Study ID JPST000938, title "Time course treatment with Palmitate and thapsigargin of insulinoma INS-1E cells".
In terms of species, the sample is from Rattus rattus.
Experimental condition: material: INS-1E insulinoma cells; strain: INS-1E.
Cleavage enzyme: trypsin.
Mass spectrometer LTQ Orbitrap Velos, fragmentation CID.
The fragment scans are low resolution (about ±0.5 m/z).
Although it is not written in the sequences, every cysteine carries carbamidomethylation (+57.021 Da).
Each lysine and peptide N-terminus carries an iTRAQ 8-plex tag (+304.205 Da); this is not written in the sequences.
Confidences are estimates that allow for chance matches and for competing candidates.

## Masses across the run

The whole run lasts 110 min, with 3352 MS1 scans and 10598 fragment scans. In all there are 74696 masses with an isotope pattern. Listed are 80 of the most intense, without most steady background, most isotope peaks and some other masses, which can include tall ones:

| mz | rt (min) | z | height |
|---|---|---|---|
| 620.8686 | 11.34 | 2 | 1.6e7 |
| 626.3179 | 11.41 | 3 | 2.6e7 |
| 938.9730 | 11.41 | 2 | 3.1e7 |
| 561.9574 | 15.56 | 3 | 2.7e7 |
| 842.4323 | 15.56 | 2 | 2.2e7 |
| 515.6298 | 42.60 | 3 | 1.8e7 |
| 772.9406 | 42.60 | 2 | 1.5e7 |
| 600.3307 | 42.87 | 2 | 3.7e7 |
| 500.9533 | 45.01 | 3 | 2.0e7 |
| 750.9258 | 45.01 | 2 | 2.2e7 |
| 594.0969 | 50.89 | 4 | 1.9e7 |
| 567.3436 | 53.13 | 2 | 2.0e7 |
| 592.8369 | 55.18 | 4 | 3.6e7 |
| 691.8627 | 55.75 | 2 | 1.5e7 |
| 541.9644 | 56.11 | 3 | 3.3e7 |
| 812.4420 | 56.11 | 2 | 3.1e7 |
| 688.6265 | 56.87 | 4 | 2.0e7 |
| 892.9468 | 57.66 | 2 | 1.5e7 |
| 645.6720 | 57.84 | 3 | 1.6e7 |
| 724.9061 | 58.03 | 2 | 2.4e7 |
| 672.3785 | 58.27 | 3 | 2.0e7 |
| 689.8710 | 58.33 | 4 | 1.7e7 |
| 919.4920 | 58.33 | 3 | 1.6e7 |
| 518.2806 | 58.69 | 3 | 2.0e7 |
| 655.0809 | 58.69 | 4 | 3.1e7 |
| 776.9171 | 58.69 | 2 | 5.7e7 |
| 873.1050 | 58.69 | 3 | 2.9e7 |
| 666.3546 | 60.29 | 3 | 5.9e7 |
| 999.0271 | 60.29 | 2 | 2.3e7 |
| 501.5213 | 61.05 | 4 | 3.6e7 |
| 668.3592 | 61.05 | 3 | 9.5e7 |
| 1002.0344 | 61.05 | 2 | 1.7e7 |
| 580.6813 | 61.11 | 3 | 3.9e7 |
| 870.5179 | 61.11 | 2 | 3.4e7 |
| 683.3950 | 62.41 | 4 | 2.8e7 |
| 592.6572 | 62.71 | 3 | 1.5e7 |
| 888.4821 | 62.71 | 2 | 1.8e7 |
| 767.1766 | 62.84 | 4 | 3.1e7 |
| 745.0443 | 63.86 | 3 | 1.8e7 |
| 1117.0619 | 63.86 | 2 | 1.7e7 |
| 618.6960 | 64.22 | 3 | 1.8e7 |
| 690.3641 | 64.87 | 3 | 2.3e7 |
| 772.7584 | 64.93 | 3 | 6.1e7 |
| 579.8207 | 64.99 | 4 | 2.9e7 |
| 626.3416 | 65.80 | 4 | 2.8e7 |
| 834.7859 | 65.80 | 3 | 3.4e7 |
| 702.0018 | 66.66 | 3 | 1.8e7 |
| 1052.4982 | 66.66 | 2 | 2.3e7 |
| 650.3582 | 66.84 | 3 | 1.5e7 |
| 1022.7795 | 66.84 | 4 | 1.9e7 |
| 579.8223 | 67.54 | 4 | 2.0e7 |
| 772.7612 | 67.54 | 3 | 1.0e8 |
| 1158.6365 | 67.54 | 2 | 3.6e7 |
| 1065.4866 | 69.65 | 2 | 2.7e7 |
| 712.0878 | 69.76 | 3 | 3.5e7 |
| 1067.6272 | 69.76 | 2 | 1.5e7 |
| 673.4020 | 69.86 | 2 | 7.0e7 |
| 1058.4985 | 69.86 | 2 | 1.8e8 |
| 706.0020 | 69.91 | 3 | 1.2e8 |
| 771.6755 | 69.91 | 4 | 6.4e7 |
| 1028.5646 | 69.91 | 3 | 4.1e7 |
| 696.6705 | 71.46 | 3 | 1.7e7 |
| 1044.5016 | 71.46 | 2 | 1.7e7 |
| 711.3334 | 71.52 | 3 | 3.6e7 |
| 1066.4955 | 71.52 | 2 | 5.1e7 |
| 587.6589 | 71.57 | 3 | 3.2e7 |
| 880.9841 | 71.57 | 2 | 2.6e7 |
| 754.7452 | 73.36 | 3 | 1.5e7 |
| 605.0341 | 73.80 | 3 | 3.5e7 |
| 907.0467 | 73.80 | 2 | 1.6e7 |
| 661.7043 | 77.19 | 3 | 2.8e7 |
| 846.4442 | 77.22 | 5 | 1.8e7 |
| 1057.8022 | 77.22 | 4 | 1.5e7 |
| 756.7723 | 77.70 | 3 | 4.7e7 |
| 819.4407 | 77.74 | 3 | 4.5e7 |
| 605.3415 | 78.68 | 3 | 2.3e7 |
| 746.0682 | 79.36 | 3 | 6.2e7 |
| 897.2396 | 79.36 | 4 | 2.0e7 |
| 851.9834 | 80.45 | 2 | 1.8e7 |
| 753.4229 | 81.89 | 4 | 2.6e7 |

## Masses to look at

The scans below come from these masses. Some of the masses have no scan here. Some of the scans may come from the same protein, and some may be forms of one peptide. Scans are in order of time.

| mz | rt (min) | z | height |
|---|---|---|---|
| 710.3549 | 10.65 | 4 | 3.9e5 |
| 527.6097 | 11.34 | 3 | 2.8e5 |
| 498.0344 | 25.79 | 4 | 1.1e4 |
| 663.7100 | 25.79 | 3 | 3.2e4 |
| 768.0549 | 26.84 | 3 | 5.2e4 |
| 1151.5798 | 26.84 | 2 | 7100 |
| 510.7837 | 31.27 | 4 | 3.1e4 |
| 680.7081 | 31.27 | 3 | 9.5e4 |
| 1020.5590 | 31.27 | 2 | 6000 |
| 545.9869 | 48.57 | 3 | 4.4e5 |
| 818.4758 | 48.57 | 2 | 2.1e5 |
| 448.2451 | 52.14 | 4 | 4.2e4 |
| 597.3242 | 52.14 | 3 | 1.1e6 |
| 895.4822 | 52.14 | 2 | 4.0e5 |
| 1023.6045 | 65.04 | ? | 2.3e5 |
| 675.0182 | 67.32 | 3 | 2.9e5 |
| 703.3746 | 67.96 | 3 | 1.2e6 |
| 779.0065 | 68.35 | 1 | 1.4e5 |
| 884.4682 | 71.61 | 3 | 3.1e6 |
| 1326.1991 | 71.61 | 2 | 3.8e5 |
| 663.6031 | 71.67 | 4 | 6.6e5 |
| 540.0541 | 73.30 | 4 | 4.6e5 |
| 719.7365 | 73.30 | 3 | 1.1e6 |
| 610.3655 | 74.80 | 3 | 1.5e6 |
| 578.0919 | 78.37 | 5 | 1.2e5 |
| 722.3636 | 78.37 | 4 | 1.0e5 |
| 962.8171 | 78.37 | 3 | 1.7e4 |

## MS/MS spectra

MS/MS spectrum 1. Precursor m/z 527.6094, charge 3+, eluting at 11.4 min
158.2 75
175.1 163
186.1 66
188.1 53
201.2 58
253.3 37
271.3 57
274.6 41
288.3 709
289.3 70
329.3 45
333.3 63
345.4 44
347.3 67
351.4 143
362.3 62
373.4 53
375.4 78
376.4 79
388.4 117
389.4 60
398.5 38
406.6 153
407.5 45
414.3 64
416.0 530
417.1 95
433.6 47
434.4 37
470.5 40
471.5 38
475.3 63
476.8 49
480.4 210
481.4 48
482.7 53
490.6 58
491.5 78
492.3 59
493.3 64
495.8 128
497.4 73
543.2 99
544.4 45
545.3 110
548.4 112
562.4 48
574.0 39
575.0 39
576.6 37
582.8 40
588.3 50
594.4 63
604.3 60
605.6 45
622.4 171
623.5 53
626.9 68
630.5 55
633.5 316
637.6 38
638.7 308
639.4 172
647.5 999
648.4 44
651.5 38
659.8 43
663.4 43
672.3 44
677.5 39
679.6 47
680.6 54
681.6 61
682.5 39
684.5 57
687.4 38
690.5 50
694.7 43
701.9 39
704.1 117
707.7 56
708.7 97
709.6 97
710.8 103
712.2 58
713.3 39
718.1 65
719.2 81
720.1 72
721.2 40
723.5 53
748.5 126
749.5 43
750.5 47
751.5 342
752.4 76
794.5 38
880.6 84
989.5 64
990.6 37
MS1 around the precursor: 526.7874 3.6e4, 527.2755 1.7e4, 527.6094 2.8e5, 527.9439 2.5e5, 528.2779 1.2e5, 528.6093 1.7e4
Peak annotations: 175.1 -> y1 +R, 288.3 -> y2 +L, 545.3 -> y4 +QE, 351.4 -> y5^2+ +R, 416.0 -> y6^2+ +E, 480.4 -> y7^2+ +E, 493.3 -> b2 +TS, 622.4 -> b3 +E, 751.5 -> b4 +E, 880.6 -> b5 +E, 647.5 -> b8^2+ +RQE, 704.1 -> b9^2+ +L, 638.7 -> b8-18^2+ or b8-17^2+, 623.5 -> b3 isotope, 752.4 -> b4 isotope
Match: TSEEERQELR (99%)

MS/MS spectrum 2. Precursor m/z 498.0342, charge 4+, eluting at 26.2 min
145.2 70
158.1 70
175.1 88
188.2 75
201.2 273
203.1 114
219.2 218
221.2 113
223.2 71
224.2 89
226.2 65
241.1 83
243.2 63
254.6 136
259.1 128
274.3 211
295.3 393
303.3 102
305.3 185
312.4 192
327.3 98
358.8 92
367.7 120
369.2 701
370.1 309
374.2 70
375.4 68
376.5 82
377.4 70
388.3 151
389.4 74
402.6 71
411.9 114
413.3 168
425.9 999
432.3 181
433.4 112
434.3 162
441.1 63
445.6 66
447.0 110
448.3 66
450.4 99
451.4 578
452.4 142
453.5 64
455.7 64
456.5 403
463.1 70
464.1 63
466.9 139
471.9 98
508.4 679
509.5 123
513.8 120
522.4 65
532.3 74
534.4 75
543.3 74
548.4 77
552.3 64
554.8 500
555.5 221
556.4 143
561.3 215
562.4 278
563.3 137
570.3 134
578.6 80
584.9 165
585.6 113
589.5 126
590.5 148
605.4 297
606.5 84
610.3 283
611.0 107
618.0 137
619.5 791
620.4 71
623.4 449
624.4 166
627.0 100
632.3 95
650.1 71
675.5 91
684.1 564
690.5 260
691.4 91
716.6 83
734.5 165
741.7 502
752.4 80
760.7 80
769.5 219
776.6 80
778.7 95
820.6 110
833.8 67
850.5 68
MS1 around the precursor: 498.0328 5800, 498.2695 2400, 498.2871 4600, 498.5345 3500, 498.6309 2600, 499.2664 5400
Peak annotations: 451.4 -> y1 +K, 226.2 -> y1^2+, 508.4 -> y2 +G, 623.4 -> y3 +D, 752.4 -> y4 +E, 570.3 -> y7^2+ +EEE, 627.0 -> y8^2+ +L, 369.2 -> b1^2+ +K, 850.5 -> b2 +L, 425.9 -> b2^2+, 554.8 -> b4^2+ +EE, 619.5 -> b5^2+ +E, 684.1 -> b6^2+ +E, 741.7 -> b7^2+ +D, 605.4 -> y3-18, 452.4 -> y1 isotope, 509.5 -> y2 isotope, 606.5 -> y3-18 isotope, 624.4 -> y3 isotope
Match: KLEEEEDGK (98%)

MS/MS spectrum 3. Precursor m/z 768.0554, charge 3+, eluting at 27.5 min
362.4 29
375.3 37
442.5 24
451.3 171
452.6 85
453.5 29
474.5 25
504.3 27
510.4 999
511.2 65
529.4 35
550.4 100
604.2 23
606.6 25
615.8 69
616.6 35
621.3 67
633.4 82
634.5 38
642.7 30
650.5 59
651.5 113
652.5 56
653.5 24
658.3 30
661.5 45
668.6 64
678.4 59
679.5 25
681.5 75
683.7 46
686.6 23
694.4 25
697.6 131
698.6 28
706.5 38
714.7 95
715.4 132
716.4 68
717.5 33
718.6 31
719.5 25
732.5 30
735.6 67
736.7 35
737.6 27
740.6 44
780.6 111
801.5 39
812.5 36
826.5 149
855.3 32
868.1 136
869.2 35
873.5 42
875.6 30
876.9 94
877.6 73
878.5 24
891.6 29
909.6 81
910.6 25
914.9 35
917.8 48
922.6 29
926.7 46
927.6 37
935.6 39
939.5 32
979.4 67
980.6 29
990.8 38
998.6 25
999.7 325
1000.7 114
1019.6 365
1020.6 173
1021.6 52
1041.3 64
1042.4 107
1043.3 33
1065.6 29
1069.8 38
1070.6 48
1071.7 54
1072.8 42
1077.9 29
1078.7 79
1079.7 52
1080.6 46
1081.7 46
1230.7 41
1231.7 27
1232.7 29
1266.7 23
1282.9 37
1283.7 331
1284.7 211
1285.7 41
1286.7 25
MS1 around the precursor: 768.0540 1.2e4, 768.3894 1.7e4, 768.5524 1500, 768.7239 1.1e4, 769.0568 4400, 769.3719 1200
Peak annotations: 451.3 -> y1 +K, 550.4 -> y2 +V, 651.5 -> y3 +T, 780.6 -> y4 +E, 909.6 -> y5 +E, 1283.7 -> y8 +PNY, 362.4 -> b1 +G, 678.4 -> b3 +CR, 452.6 -> b5^2+ +PE, 1019.6 -> b6 +D, 510.4 -> b6^2+, 1230.7 -> b8 +PN, 615.8 -> b8^2+, 697.6 -> b9^2+ +Y, 826.5 -> b11^2+ +EE, 876.9 -> b12^2+ +T, 504.3 -> b2-18, 868.1 -> b12-18^2+, 650.5 -> a3, 633.4 -> y8-18^2+ or y3-18, 652.5 -> y3 isotope, 679.5 -> b3 isotope, 910.6 -> y5 isotope, 1020.6 -> b6 isotope, 1231.7 -> b8 isotope, 1284.7 -> y8 isotope
Match: GCRPEDPNYEETVK (99%)

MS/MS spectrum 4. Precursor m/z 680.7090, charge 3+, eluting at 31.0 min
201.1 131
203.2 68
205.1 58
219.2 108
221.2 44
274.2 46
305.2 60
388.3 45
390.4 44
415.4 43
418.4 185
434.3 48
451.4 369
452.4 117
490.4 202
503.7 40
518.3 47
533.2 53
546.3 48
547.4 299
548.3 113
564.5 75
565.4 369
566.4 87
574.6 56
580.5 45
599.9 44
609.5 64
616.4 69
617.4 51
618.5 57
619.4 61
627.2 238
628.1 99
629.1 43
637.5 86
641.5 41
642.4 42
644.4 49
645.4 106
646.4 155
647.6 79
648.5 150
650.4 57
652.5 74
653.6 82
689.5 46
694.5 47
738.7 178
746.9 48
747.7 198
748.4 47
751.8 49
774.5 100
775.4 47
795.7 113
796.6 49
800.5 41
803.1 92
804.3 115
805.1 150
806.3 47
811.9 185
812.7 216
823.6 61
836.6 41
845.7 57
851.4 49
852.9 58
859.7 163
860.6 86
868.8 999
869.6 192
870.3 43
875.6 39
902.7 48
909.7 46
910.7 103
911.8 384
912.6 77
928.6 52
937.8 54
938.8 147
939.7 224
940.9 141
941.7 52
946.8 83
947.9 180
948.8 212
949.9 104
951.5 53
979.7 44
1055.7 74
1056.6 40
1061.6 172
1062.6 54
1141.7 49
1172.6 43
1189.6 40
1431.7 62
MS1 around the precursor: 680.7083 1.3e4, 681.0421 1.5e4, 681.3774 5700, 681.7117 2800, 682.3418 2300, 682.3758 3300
Peak annotations: 451.4 -> y1 +K, 565.4 -> y2 +N, 694.5 -> y3 +E, 823.6 -> y4 +E, 979.7 -> y5 +R, 490.4 -> y5^2+, 747.7 -> y10^2+, 811.9 -> y11^2+ +E, 418.4 -> b1 +L, 547.4 -> b2 +E, 646.4 -> b3 +V, 774.5 -> b4 +Q, 845.7 -> b5 +A, 1061.6 -> b7 +TD, 609.5 -> b8^2+ +R, 795.7 -> b11^2+ +EEN, 434.3 -> y1-17, 803.1 -> y11-18^2+, 928.6 -> b6-18, 390.4 -> a1, 618.5 -> a3, 738.7 -> b10^2+ or y10-18^2+, 452.4 -> y1 isotope, 548.3 -> b2 isotope, 566.4 -> y2 isotope, 647.6 -> b3 isotope, 775.4 -> b4 isotope, 1062.6 -> b7 isotope
Match: LEVQATDREENK (99%)

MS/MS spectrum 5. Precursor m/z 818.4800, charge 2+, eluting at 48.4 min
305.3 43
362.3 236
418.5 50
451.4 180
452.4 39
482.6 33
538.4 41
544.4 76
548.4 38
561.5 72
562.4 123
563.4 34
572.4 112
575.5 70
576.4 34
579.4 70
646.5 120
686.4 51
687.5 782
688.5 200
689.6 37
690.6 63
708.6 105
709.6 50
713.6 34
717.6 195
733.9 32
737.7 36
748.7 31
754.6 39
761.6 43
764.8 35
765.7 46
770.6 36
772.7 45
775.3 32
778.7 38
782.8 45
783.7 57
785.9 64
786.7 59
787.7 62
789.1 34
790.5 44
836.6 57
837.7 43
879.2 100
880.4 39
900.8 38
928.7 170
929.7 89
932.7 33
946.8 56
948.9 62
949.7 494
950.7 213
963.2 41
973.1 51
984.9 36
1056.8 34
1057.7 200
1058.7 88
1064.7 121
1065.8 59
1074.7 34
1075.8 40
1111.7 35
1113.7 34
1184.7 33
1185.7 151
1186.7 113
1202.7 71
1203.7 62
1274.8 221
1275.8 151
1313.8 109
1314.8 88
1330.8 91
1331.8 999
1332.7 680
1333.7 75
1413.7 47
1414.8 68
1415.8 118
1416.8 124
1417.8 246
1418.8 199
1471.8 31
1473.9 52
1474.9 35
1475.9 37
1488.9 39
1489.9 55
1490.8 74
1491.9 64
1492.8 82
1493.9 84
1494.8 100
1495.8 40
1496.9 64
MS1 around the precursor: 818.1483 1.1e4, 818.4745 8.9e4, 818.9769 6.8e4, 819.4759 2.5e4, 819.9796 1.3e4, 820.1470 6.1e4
Peak annotations: 451.4 -> y1 +K, 579.4 -> y2 +Q, 708.6 -> y3 +E, 836.6 -> y4 +Q, 949.7 -> y5 +L, 1064.7 -> y6 +D, 1274.8 -> y8 +PL, 362.3 -> b1 +G, 572.4 -> b3 +PL, 687.5 -> b4 +D, 928.7 -> b6 +LQ, 1057.7 -> b7 +E, 1185.7 -> b8 +Q, 561.5 -> y2-18, 562.4 -> y2-17, 690.6 -> y3-18, 544.4 -> a3, 452.4 -> y1 isotope, 563.4 -> y2-17 isotope, 688.5 -> b4 isotope, 709.6 -> y3 isotope, 929.7 -> b6 isotope, 950.7 -> y5 isotope, 1058.7 -> b7 isotope, 1065.8 -> y6 isotope, 1186.7 -> b8 isotope, 1275.8 -> y8 isotope
Match: GPLDLQEQK (99%)

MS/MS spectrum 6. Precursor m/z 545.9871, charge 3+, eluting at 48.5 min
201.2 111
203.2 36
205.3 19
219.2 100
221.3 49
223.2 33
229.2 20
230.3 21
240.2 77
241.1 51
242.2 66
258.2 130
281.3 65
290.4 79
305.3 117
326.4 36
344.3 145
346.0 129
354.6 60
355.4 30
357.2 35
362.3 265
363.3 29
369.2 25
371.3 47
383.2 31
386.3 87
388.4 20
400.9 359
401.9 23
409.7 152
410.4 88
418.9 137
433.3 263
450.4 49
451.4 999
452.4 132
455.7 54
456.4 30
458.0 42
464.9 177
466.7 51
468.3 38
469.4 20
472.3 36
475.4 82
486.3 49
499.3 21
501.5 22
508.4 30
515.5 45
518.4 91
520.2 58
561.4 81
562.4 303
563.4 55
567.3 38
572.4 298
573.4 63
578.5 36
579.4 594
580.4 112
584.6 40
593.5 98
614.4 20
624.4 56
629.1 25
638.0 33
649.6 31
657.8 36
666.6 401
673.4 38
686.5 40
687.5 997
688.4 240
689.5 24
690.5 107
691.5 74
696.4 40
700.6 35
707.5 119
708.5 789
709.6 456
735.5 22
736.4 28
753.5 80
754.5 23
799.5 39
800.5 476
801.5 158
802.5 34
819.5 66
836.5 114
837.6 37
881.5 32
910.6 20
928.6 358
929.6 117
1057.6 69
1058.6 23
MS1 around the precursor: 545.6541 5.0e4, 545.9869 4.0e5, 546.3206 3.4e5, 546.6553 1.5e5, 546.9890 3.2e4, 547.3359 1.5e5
Same neutral mass as scan 5, at another charge and at about the same time. Shared peaks include that scan's b3, b4, b6, b7, y1, y2, y3 and y4.
Peak annotations: 451.4 -> y1 +K, 579.4 -> y2 +Q, 708.5 -> y3 +E, 836.5 -> y4 +Q, 418.9 -> y4^2+, 475.4 -> y5^2+ +L, 638.0 -> y8^2+ +PLD, 362.3 -> b1 +G, 572.4 -> b3 +PL, 687.5 -> b4 +D, 344.3 -> b4^2+, 800.5 -> b5 +L, 400.9 -> b5^2+, 928.6 -> b6 +Q, 464.9 -> b6^2+, 1057.6 -> b7 +E, 593.5 -> b8^2+ +Q, 433.3 -> y1-18, 561.4 -> y2-18, 562.4 -> y2-17, 690.5 -> y3-18, 409.7 -> y4-18^2+, 910.6 -> b6-18, 363.3 -> b1 isotope, 452.4 -> y1 isotope, 563.4 -> y2-17 isotope, 573.4 -> b3 isotope, 580.4 -> y2 isotope, 688.4 -> b4 isotope, 709.6 -> y3 isotope, 801.5 -> b5 isotope, 837.6 -> y4 isotope, 929.6 -> b6 isotope, 1058.6 -> b7 isotope
Match: GPLDLQEQK (99%)

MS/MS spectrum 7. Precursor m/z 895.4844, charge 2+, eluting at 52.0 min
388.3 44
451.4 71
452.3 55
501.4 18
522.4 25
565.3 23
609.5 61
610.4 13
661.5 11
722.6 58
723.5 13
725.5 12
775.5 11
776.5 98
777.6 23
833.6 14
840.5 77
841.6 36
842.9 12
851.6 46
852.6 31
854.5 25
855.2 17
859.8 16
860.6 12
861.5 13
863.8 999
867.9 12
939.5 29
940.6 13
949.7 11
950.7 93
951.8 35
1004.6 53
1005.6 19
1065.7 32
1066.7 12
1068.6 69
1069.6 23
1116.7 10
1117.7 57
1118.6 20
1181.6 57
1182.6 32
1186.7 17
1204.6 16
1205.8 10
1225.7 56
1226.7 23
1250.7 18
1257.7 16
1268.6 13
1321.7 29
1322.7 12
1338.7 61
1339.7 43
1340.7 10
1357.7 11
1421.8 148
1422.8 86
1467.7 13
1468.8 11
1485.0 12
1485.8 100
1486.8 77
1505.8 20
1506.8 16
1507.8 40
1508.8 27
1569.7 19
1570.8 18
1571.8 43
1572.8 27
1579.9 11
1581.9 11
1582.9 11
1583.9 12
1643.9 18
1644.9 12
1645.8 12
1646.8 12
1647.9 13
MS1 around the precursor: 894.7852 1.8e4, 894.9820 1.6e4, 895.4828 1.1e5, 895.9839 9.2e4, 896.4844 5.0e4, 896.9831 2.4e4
Peak annotations: 451.4 -> y1 +K, 522.4 -> y2 +A, 609.5 -> y3 +S, 722.6 -> y4 +I, 851.6 -> y5 +E, 950.7 -> y6 +V, 1065.7 -> y7 +D, 1225.7 -> y8 +C, 1338.7 -> y9 +I, 452.3 -> b1 +M(ox), 565.3 -> b2 +I, 840.5 -> b4 +CD, 939.5 -> b5 +V, 1068.6 -> b6 +E, 1181.6 -> b7 +I, 1339.7 -> b9 +SA, 1321.7 -> b9-18, 610.4 -> y3 isotope, 723.5 -> y4 isotope, 841.6 -> b4 isotope, 852.6 -> y5 isotope, 940.6 -> b5 isotope, 951.8 -> y6 isotope, 1066.7 -> y7 isotope, 1069.6 -> b6 isotope, 1182.6 -> b7 isotope, 1226.7 -> y8 isotope, 1322.7 -> b9-18 isotope, 1340.7 -> b9 isotope
Match: M(ox)ICDVEISAK (99%)

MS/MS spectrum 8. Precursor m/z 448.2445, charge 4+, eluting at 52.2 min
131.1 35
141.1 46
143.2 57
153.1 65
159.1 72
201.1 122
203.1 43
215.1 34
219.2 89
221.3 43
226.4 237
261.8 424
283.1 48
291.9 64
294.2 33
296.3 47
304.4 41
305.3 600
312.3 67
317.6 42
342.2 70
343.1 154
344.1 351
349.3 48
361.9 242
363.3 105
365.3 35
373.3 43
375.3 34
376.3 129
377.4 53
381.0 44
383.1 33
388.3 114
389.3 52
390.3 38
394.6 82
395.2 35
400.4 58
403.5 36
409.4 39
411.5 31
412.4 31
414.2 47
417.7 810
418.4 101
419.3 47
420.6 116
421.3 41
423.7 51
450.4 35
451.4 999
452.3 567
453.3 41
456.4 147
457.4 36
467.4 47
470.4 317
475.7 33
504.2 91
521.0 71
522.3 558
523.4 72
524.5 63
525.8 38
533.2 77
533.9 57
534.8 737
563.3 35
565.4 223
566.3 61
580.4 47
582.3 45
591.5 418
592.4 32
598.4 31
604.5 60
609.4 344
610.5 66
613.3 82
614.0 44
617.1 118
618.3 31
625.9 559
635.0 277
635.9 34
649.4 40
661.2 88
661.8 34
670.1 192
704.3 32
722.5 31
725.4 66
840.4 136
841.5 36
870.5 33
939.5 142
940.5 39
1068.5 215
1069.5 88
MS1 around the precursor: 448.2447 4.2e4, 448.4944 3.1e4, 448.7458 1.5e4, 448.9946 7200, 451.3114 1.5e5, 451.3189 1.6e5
The same neutral mass as scan 7, in a different charge state and at about the same time. The peaks in common include scan 7's b2, b4, b5, b6, y1, y2, y3 and y4.
Peak annotations: 451.4 -> y1 +K, 522.3 -> y2 +A, 261.8 -> y2^2+, 609.4 -> y3 +S, 305.3 -> y3^2+, 722.5 -> y4 +I, 361.9 -> y4^2+, 613.3 -> y8^2+, 670.1 -> y9^2+ +I, 565.4 -> b2 +M(ox)I, 725.4 -> b3 +C, 363.3 -> b3^2+, 840.4 -> b4 +D, 939.5 -> b5 +V, 470.4 -> b5^2+, 1068.5 -> b6 +E, 534.8 -> b6^2+, 591.5 -> b7^2+ +I, 635.0 -> b8^2+ +S, 625.9 -> b8-18^2+, 523.4 -> y2 isotope, 566.3 -> b2 isotope, 610.5 -> y3 isotope, 841.5 -> b4 isotope, 940.5 -> b5 isotope, 1069.5 -> b6 isotope
Match: M(ox)ICDVEISAK (99%)

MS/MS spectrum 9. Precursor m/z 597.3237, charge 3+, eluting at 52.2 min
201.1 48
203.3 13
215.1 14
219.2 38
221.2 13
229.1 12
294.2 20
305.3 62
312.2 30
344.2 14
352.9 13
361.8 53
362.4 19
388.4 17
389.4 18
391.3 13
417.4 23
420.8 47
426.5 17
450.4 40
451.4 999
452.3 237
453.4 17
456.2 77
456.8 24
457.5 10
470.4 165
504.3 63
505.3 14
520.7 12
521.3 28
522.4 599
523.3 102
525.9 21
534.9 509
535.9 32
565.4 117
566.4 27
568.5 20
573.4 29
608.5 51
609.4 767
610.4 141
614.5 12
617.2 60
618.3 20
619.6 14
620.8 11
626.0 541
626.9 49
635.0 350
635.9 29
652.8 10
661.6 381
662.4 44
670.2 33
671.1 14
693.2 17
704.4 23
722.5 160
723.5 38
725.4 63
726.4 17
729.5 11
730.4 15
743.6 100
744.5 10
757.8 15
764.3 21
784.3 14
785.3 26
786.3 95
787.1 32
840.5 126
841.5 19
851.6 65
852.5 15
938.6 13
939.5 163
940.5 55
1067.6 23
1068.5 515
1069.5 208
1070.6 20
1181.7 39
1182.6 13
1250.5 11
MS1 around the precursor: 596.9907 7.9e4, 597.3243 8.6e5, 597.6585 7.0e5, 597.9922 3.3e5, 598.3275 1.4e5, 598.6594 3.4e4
Same neutral mass as scan 8, in a different charge state and at about the same time. Recurring here: that scan's b6^2+, b8^2+, y1, y2, y3, y3^2+, y4 and y4^2+.
Peak annotations: 451.4 -> y1 +K, 522.4 -> y2 +A, 609.4 -> y3 +S, 305.3 -> y3^2+, 722.5 -> y4 +I, 361.8 -> y4^2+, 851.6 -> y5 +E, 565.4 -> b2 +M(ox)I, 725.4 -> b3 +C, 840.5 -> b4 +D, 939.5 -> b5 +V, 470.4 -> b5^2+, 1068.5 -> b6 +E, 534.9 -> b6^2+, 1181.7 -> b7 +I, 635.0 -> b8^2+ +S, 704.4 -> y4-18, 417.4 -> y5-18^2+, 525.9 -> b6-18^2+, 626.0 -> b8-18^2+, 661.6 -> b9-18^2+, 523.3 -> y2 isotope, 566.4 -> b2 isotope, 610.4 -> y3 isotope, 723.5 -> y4 isotope, 726.4 -> b3 isotope, 841.5 -> b4 isotope, 852.5 -> y5 isotope, 940.5 -> b5 isotope, 1069.5 -> b6 isotope, 1182.6 -> b7 isotope
Match: M(ox)ICDVEISAK (99%)

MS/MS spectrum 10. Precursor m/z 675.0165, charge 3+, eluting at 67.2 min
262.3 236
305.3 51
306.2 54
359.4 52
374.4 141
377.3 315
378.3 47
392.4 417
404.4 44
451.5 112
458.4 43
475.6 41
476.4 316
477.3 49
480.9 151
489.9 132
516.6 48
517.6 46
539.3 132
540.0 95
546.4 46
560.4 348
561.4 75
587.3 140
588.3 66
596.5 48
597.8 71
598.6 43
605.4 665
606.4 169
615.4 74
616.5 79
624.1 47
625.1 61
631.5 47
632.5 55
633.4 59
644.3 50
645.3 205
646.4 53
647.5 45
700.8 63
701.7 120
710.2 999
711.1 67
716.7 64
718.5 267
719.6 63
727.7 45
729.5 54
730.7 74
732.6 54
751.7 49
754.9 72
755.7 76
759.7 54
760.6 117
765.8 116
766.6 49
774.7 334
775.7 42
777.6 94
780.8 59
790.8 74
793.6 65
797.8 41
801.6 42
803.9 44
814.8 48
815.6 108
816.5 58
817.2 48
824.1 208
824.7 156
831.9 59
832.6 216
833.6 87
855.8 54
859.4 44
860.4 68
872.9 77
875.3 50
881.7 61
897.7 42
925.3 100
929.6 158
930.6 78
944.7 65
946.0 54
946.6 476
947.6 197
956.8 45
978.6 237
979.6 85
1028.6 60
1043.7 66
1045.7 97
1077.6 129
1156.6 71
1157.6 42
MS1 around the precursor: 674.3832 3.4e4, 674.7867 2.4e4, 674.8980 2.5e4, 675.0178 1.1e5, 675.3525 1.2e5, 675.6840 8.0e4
Peak annotations: nothing assigned
Match: unassigned

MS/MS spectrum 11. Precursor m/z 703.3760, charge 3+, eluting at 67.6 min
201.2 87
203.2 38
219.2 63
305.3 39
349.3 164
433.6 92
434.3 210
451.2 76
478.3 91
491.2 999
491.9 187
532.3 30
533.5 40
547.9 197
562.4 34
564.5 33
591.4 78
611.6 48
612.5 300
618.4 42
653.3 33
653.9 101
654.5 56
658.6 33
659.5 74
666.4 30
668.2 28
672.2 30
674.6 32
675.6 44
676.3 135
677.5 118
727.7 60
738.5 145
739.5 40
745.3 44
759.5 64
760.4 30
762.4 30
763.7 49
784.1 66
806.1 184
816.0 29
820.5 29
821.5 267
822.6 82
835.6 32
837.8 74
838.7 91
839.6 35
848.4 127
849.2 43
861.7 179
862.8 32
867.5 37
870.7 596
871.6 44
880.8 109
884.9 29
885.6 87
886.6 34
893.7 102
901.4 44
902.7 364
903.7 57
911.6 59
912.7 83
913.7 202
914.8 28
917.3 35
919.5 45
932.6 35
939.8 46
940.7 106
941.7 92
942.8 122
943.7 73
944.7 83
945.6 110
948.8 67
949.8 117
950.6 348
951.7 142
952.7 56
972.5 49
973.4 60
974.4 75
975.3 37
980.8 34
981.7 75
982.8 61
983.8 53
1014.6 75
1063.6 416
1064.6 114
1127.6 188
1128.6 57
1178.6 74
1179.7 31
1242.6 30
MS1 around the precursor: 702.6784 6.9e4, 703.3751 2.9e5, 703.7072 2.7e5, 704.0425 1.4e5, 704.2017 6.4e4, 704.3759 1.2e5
Peak annotations: 349.3 -> y3 +SSR, 478.3 -> y4 +E, 591.4 -> y5 +L, 738.5 -> y6 +F, 885.6 -> y7 +M(ox), 1014.6 -> y8 +E, 1127.6 -> y9 +I, 564.5 -> y9^2+, 1242.6 -> y10 +D, 434.3 -> b1 +E, 981.7 -> b3 +KD, 491.2 -> b3^2+, 547.9 -> b4^2+ +I, 612.5 -> b5^2+ +E, 759.5 -> b7^2+ +M(ox)F, 816.0 -> b8^2+ +L, 880.8 -> b9^2+ +E, 739.5 -> y6 isotope, 886.6 -> y7 isotope, 1128.6 -> y9 isotope
Match: EKDIEM(ox)FLESSR (99%)

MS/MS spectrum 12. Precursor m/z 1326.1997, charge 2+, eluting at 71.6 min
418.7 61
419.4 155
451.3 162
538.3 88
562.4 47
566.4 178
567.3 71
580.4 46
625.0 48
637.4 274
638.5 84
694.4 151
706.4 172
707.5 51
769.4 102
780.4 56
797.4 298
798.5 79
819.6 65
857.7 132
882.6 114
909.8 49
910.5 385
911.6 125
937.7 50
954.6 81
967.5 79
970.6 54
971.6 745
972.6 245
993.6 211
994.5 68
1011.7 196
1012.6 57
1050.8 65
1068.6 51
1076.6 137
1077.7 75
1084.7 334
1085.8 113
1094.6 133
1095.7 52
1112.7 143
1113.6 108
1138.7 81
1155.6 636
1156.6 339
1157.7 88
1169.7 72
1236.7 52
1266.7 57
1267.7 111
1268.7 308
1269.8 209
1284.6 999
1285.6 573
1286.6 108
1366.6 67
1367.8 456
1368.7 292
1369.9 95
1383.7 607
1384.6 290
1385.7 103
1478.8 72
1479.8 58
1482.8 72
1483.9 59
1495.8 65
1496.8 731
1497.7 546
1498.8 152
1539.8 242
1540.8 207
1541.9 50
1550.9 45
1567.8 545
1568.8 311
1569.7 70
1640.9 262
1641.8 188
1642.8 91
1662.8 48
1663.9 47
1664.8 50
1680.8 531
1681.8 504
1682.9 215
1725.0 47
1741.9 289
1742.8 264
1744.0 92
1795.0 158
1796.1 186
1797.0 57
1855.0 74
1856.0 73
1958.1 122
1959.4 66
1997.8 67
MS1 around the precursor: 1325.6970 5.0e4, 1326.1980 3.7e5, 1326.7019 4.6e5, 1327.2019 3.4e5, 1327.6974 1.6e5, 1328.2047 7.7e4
Peak annotations: 451.3 -> y1 +K, 580.4 -> y2 +E, 694.4 -> y3 +N, 971.6 -> y5 +NY, 1084.7 -> y6 +I, 1155.6 -> y7 +A, 1268.7 -> y8 +I, 1367.8 -> y9 +V, 1482.8 -> y10 +D, 1539.8 -> y11 +G, 1640.9 -> y12 +T, 1741.9 -> y13 +T, 1855.0 -> y14 +L, 419.4 -> b1 +N, 566.4 -> b2 +F, 637.4 -> b3 +A, 797.4 -> b4 +C, 910.5 -> b5 +L, 1011.7 -> b6 +T, 1112.7 -> b7 +T, 1169.7 -> b8 +G, 1284.6 -> b9 +D, 1383.7 -> b10 +V, 1496.8 -> b11 +I, 1567.8 -> b12 +A, 1680.8 -> b13 +I, 1795.0 -> b14 +N, 1958.1 -> b15 +Y, 562.4 -> y2-18, 1725.0 -> y13-17, 780.4 -> b4-17, 993.6 -> b6-18, 1094.6 -> b7-18, 1266.7 -> b9-18, 1267.7 -> b9-17, 1366.6 -> b10-17, 1478.8 -> b11-18, 1550.9 -> b12-17, 1662.8 -> b13-18, 538.3 -> a2, 769.4 -> a4, 567.3 -> b2 isotope, 638.5 -> b3 isotope, 798.5 -> b4 isotope, 911.6 -> b5 isotope, 972.6 -> y5 isotope, 1012.6 -> b6 isotope, 1085.8 -> y6 isotope, 1113.6 -> b7 isotope, 1156.6 -> y7 isotope, 1269.8 -> y8 isotope, 1285.6 -> b9 isotope, 1368.7 -> y9 isotope, 1384.6 -> b10 isotope, 1483.9 -> y10 isotope, 1497.7 -> b11 isotope, 1540.8 -> y11 isotope, 1568.8 -> b12 isotope, 1641.8 -> y12 isotope, 1681.8 -> b13 isotope, 1742.8 -> y13 isotope, 1796.1 -> b14 isotope, 1856.0 -> y14 isotope
Match: NFACLTTGDVIAINYNEK (99%)

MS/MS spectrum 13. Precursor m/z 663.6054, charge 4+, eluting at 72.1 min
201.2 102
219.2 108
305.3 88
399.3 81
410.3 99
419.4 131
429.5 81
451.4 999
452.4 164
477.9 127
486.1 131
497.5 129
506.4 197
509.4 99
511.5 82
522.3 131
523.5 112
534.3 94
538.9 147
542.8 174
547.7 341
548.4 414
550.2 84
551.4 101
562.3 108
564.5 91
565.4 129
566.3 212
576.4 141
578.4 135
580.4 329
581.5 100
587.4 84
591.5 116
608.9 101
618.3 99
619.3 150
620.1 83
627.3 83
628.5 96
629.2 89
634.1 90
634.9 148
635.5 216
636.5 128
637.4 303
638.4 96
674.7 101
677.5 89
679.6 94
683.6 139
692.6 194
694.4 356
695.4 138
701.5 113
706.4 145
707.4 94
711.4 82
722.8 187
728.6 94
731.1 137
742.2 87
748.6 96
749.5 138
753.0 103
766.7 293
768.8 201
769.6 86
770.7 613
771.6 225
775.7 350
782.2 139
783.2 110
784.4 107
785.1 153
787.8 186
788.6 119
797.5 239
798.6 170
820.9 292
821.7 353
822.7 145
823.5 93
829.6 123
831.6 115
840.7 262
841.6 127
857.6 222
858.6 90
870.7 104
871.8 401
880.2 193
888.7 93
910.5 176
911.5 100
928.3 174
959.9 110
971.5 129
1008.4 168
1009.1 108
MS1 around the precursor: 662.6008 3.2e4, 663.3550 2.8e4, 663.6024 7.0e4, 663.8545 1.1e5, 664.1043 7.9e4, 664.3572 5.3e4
The same neutral mass as scan 12, in a different charge state and at about the same time. Shared peaks include that scan's b2, b3, b4, b5, y1, y2, y3 and y5.
Peak annotations: 451.4 -> y1 +K, 580.4 -> y2 +E, 694.4 -> y3 +N, 971.5 -> y5 +NY, 742.2 -> y10^2+, 770.7 -> y11^2+ +G, 871.8 -> y13^2+ +TT, 928.3 -> y14^2+ +L, 419.4 -> b1 +N, 566.3 -> b2 +F, 637.4 -> b3 +A, 797.5 -> b4 +C, 910.5 -> b5 +L, 692.6 -> b10^2+, 548.4 -> b2-18, 775.7 -> b12-18^2+, 452.4 -> y1 isotope, 581.5 -> y2 isotope, 638.4 -> b3 isotope, 695.4 -> y3 isotope, 911.5 -> b5 isotope
Match: NFACLTTGDVIAINYNEK (99%)

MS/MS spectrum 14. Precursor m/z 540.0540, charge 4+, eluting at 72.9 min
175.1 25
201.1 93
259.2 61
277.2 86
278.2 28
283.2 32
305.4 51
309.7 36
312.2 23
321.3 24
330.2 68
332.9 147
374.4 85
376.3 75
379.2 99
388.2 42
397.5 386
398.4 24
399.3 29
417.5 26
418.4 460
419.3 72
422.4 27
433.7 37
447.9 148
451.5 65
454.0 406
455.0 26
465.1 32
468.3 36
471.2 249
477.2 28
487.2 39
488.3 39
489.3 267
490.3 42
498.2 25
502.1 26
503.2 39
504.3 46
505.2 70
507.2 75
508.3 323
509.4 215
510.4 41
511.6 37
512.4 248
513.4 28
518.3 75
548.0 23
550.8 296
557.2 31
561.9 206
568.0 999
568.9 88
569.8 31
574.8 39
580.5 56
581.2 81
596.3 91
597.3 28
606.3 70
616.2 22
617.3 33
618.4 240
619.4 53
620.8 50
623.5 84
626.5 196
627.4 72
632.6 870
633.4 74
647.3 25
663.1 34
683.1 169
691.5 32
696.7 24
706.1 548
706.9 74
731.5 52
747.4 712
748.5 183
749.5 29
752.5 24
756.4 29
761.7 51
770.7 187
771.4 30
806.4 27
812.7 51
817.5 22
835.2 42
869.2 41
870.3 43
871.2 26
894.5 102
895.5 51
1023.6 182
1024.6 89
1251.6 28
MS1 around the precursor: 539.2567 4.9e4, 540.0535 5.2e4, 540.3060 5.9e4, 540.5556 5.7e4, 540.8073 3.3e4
Peak annotations: 451.5 -> y1 +K, 508.3 -> y2 +G, 332.9 -> y3^2+ +R, 397.5 -> y4^2+ +E, 454.0 -> y5^2+ +L, 568.0 -> y7^2+ +VE, 379.2 -> y7^3+, 632.6 -> y8^2+ +E, 706.1 -> y9^2+ +F, 770.7 -> y10^2+ +E, 418.4 -> b1 +I, 489.3 -> b2 +A, 618.4 -> b3 +E, 374.4 -> b4^2+ +E, 894.5 -> b5 +F, 447.9 -> b5^2+, 1023.6 -> b6 +E, 512.4 -> b6^2+, 561.9 -> b7^2+ +V, 1251.6 -> b8 +E, 626.5 -> b8^2+, 683.1 -> b9^2+ +L, 623.5 -> y8-18^2+, 471.2 -> y9^3+ or b2-18, 747.4 -> b4 or b10^2+, 419.3 -> b1 isotope, 619.4 -> b3 isotope, 895.5 -> b5 isotope, 1024.6 -> b6 isotope
Match: IAEEFEVELERGK (99%)

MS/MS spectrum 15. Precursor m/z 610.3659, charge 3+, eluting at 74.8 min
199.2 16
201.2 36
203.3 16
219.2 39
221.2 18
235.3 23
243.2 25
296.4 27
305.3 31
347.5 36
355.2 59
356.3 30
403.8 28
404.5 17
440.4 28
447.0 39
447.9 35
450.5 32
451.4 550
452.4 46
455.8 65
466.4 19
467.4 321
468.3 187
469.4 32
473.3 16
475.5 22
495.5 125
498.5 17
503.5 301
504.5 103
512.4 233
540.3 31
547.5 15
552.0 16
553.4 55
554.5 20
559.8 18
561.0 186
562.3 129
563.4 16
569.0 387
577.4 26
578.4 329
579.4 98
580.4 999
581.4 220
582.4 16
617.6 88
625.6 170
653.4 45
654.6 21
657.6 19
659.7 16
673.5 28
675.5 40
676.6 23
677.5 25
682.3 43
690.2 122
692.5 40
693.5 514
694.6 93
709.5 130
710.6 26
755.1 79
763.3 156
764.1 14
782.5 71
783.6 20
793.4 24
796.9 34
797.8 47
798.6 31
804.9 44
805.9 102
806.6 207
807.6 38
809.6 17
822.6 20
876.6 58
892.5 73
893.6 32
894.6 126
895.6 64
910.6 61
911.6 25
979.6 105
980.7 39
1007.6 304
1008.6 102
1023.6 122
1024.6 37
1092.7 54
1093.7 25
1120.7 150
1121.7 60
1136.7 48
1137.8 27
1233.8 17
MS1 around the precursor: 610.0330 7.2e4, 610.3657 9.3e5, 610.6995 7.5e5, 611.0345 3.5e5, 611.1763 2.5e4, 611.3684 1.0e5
Peak annotations: 451.4 -> y1 +K, 692.5 -> y3 +QI, 763.3 -> y4 +A, 910.6 -> y5 +F, 1023.6 -> y6 +I, 512.4 -> y6^2+, 1136.7 -> y7 +L, 569.0 -> y7^2+, 693.5 -> b3 +ECV, 806.6 -> b4 +L, 690.2 -> b9^2+, 452.4 -> y1 isotope, 694.6 -> b3 isotope, 764.1 -> y4 isotope, 807.6 -> b4 isotope, 911.6 -> y5 isotope, 1024.6 -> y6 isotope
Match: ECVLIFAQIK (65%); alternatively ECVLIFAIQK (10%); alternatively FAMAQGLIELK (10%)

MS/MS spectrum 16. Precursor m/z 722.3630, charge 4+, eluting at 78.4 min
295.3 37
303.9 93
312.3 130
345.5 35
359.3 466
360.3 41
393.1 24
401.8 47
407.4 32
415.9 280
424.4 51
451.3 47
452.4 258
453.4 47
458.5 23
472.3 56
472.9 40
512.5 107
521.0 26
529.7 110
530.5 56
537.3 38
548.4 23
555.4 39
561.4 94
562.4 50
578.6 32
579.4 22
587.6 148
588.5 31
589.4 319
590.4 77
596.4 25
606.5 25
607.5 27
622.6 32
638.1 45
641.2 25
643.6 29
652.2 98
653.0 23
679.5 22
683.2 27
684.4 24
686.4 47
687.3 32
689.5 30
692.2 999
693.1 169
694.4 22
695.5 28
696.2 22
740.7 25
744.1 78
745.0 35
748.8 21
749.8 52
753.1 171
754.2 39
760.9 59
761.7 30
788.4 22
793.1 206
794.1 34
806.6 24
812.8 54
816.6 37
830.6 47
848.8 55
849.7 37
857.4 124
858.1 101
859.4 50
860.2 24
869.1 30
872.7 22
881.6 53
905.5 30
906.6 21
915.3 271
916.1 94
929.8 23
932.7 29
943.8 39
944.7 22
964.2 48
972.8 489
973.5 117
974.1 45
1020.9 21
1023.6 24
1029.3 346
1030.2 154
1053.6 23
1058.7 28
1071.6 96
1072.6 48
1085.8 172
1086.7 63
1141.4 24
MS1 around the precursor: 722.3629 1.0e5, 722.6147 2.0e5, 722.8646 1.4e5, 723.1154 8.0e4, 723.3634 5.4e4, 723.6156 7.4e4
Peak annotations: 312.3 -> y2 +HR, 1023.6 -> y8, 692.2 -> y11^2+ +PFD, 857.4 -> y14^2+ +ESD, 915.3 -> y15^2+ +D, 972.8 -> y16^2+ +D, 1029.3 -> y17^2+ +L, 1085.8 -> y18^2+ +L, 452.4 -> b1 +F, 589.4 -> b2 +H, 359.3 -> b3^2+ +Q, 830.6 -> b4 +L, 415.9 -> b4^2+, 943.8 -> b5 +L, 1058.7 -> b6 +D, 587.6 -> b7^2+ +D, 652.2 -> b8^2+ +E, 753.1 -> b10^2+ +SD, 561.4 -> a2, 512.5 -> y4 or y8^2+, 453.4 -> b1 isotope, 590.4 -> b2 isotope, 944.7 -> b5 isotope
Match: FHQLLDDESDPFDILREAEHR (99%)

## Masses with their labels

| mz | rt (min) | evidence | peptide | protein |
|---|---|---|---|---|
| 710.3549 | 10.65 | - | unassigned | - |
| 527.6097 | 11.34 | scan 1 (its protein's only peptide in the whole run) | TSEEERQELR | Phactr2 (rests on one peptide) |
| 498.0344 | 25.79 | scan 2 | KLEEEEDGK | Top1 |
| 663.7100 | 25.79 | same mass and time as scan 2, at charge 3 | KLEEEEDGK | Top1 |
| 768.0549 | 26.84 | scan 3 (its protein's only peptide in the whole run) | GCRPEDPNYEETVK | Traf6 (rests on one peptide) |
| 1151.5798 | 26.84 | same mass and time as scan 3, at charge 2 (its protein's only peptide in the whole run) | GCRPEDPNYEETVK | Traf6 (rests on one peptide) |
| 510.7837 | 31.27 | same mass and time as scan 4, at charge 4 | LEVQATDREENK | Top1 |
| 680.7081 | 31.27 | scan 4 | LEVQATDREENK | Top1 |
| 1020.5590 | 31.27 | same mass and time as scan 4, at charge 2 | LEVQATDREENK | Top1 |
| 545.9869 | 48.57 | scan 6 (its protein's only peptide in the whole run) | GPLDLQEQK | Cul7 (rests on one peptide) |
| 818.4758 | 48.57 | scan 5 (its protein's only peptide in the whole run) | GPLDLQEQK | Cul7 (rests on one peptide) |
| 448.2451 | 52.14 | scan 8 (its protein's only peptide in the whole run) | M(ox)ICDVEISAK | DNA polymerase (A6IPZ7) (rests on one peptide) |
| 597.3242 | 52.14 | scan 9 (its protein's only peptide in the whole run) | M(ox)ICDVEISAK | DNA polymerase (A6IPZ7) (rests on one peptide) |
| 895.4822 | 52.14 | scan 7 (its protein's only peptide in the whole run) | M(ox)ICDVEISAK | DNA polymerase (A6IPZ7) (rests on one peptide) |
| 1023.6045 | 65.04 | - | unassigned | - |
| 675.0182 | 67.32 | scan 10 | unassigned | - |
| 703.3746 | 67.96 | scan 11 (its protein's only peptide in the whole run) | EKDIEM(ox)FLESSR | Strip1 (rests on one peptide) |
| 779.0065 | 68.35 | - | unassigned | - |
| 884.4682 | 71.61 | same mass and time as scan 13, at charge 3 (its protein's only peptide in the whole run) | NFACLTTGDVIAINYNEK | Ufd1 (rests on one peptide) |
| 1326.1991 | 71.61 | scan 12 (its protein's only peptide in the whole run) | NFACLTTGDVIAINYNEK | Ufd1 (rests on one peptide) |
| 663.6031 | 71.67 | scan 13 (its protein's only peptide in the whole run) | NFACLTTGDVIAINYNEK | Ufd1 (rests on one peptide) |
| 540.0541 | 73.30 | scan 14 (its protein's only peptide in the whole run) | IAEEFEVELERGK | Pc (rests on one peptide) |
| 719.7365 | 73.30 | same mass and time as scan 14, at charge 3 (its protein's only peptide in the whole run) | IAEEFEVELERGK | Pc (rests on one peptide) |
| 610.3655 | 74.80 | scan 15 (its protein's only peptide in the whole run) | ECVLIFAQIK (uncertain) | RCG62717 (A6J5X7), if the peptide is right (rests on one peptide) |
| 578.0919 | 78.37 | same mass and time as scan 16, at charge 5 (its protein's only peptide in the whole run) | FHQLLDDESDPFDILREAEHR | Habp4 (rests on one peptide) |
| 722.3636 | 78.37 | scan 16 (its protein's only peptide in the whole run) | FHQLLDDESDPFDILREAEHR | Habp4 (rests on one peptide) |
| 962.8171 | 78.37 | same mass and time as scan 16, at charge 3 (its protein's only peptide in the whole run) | FHQLLDDESDPFDILREAEHR | Habp4 (rests on one peptide) |

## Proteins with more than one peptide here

- Scans 2 and 4: 2 peptides of DNA topoisomerase 1 (Top1, Q9WUL0, Rattus norvegicus). These scans cover residues 166-174 and 703-714 of its 767 residues.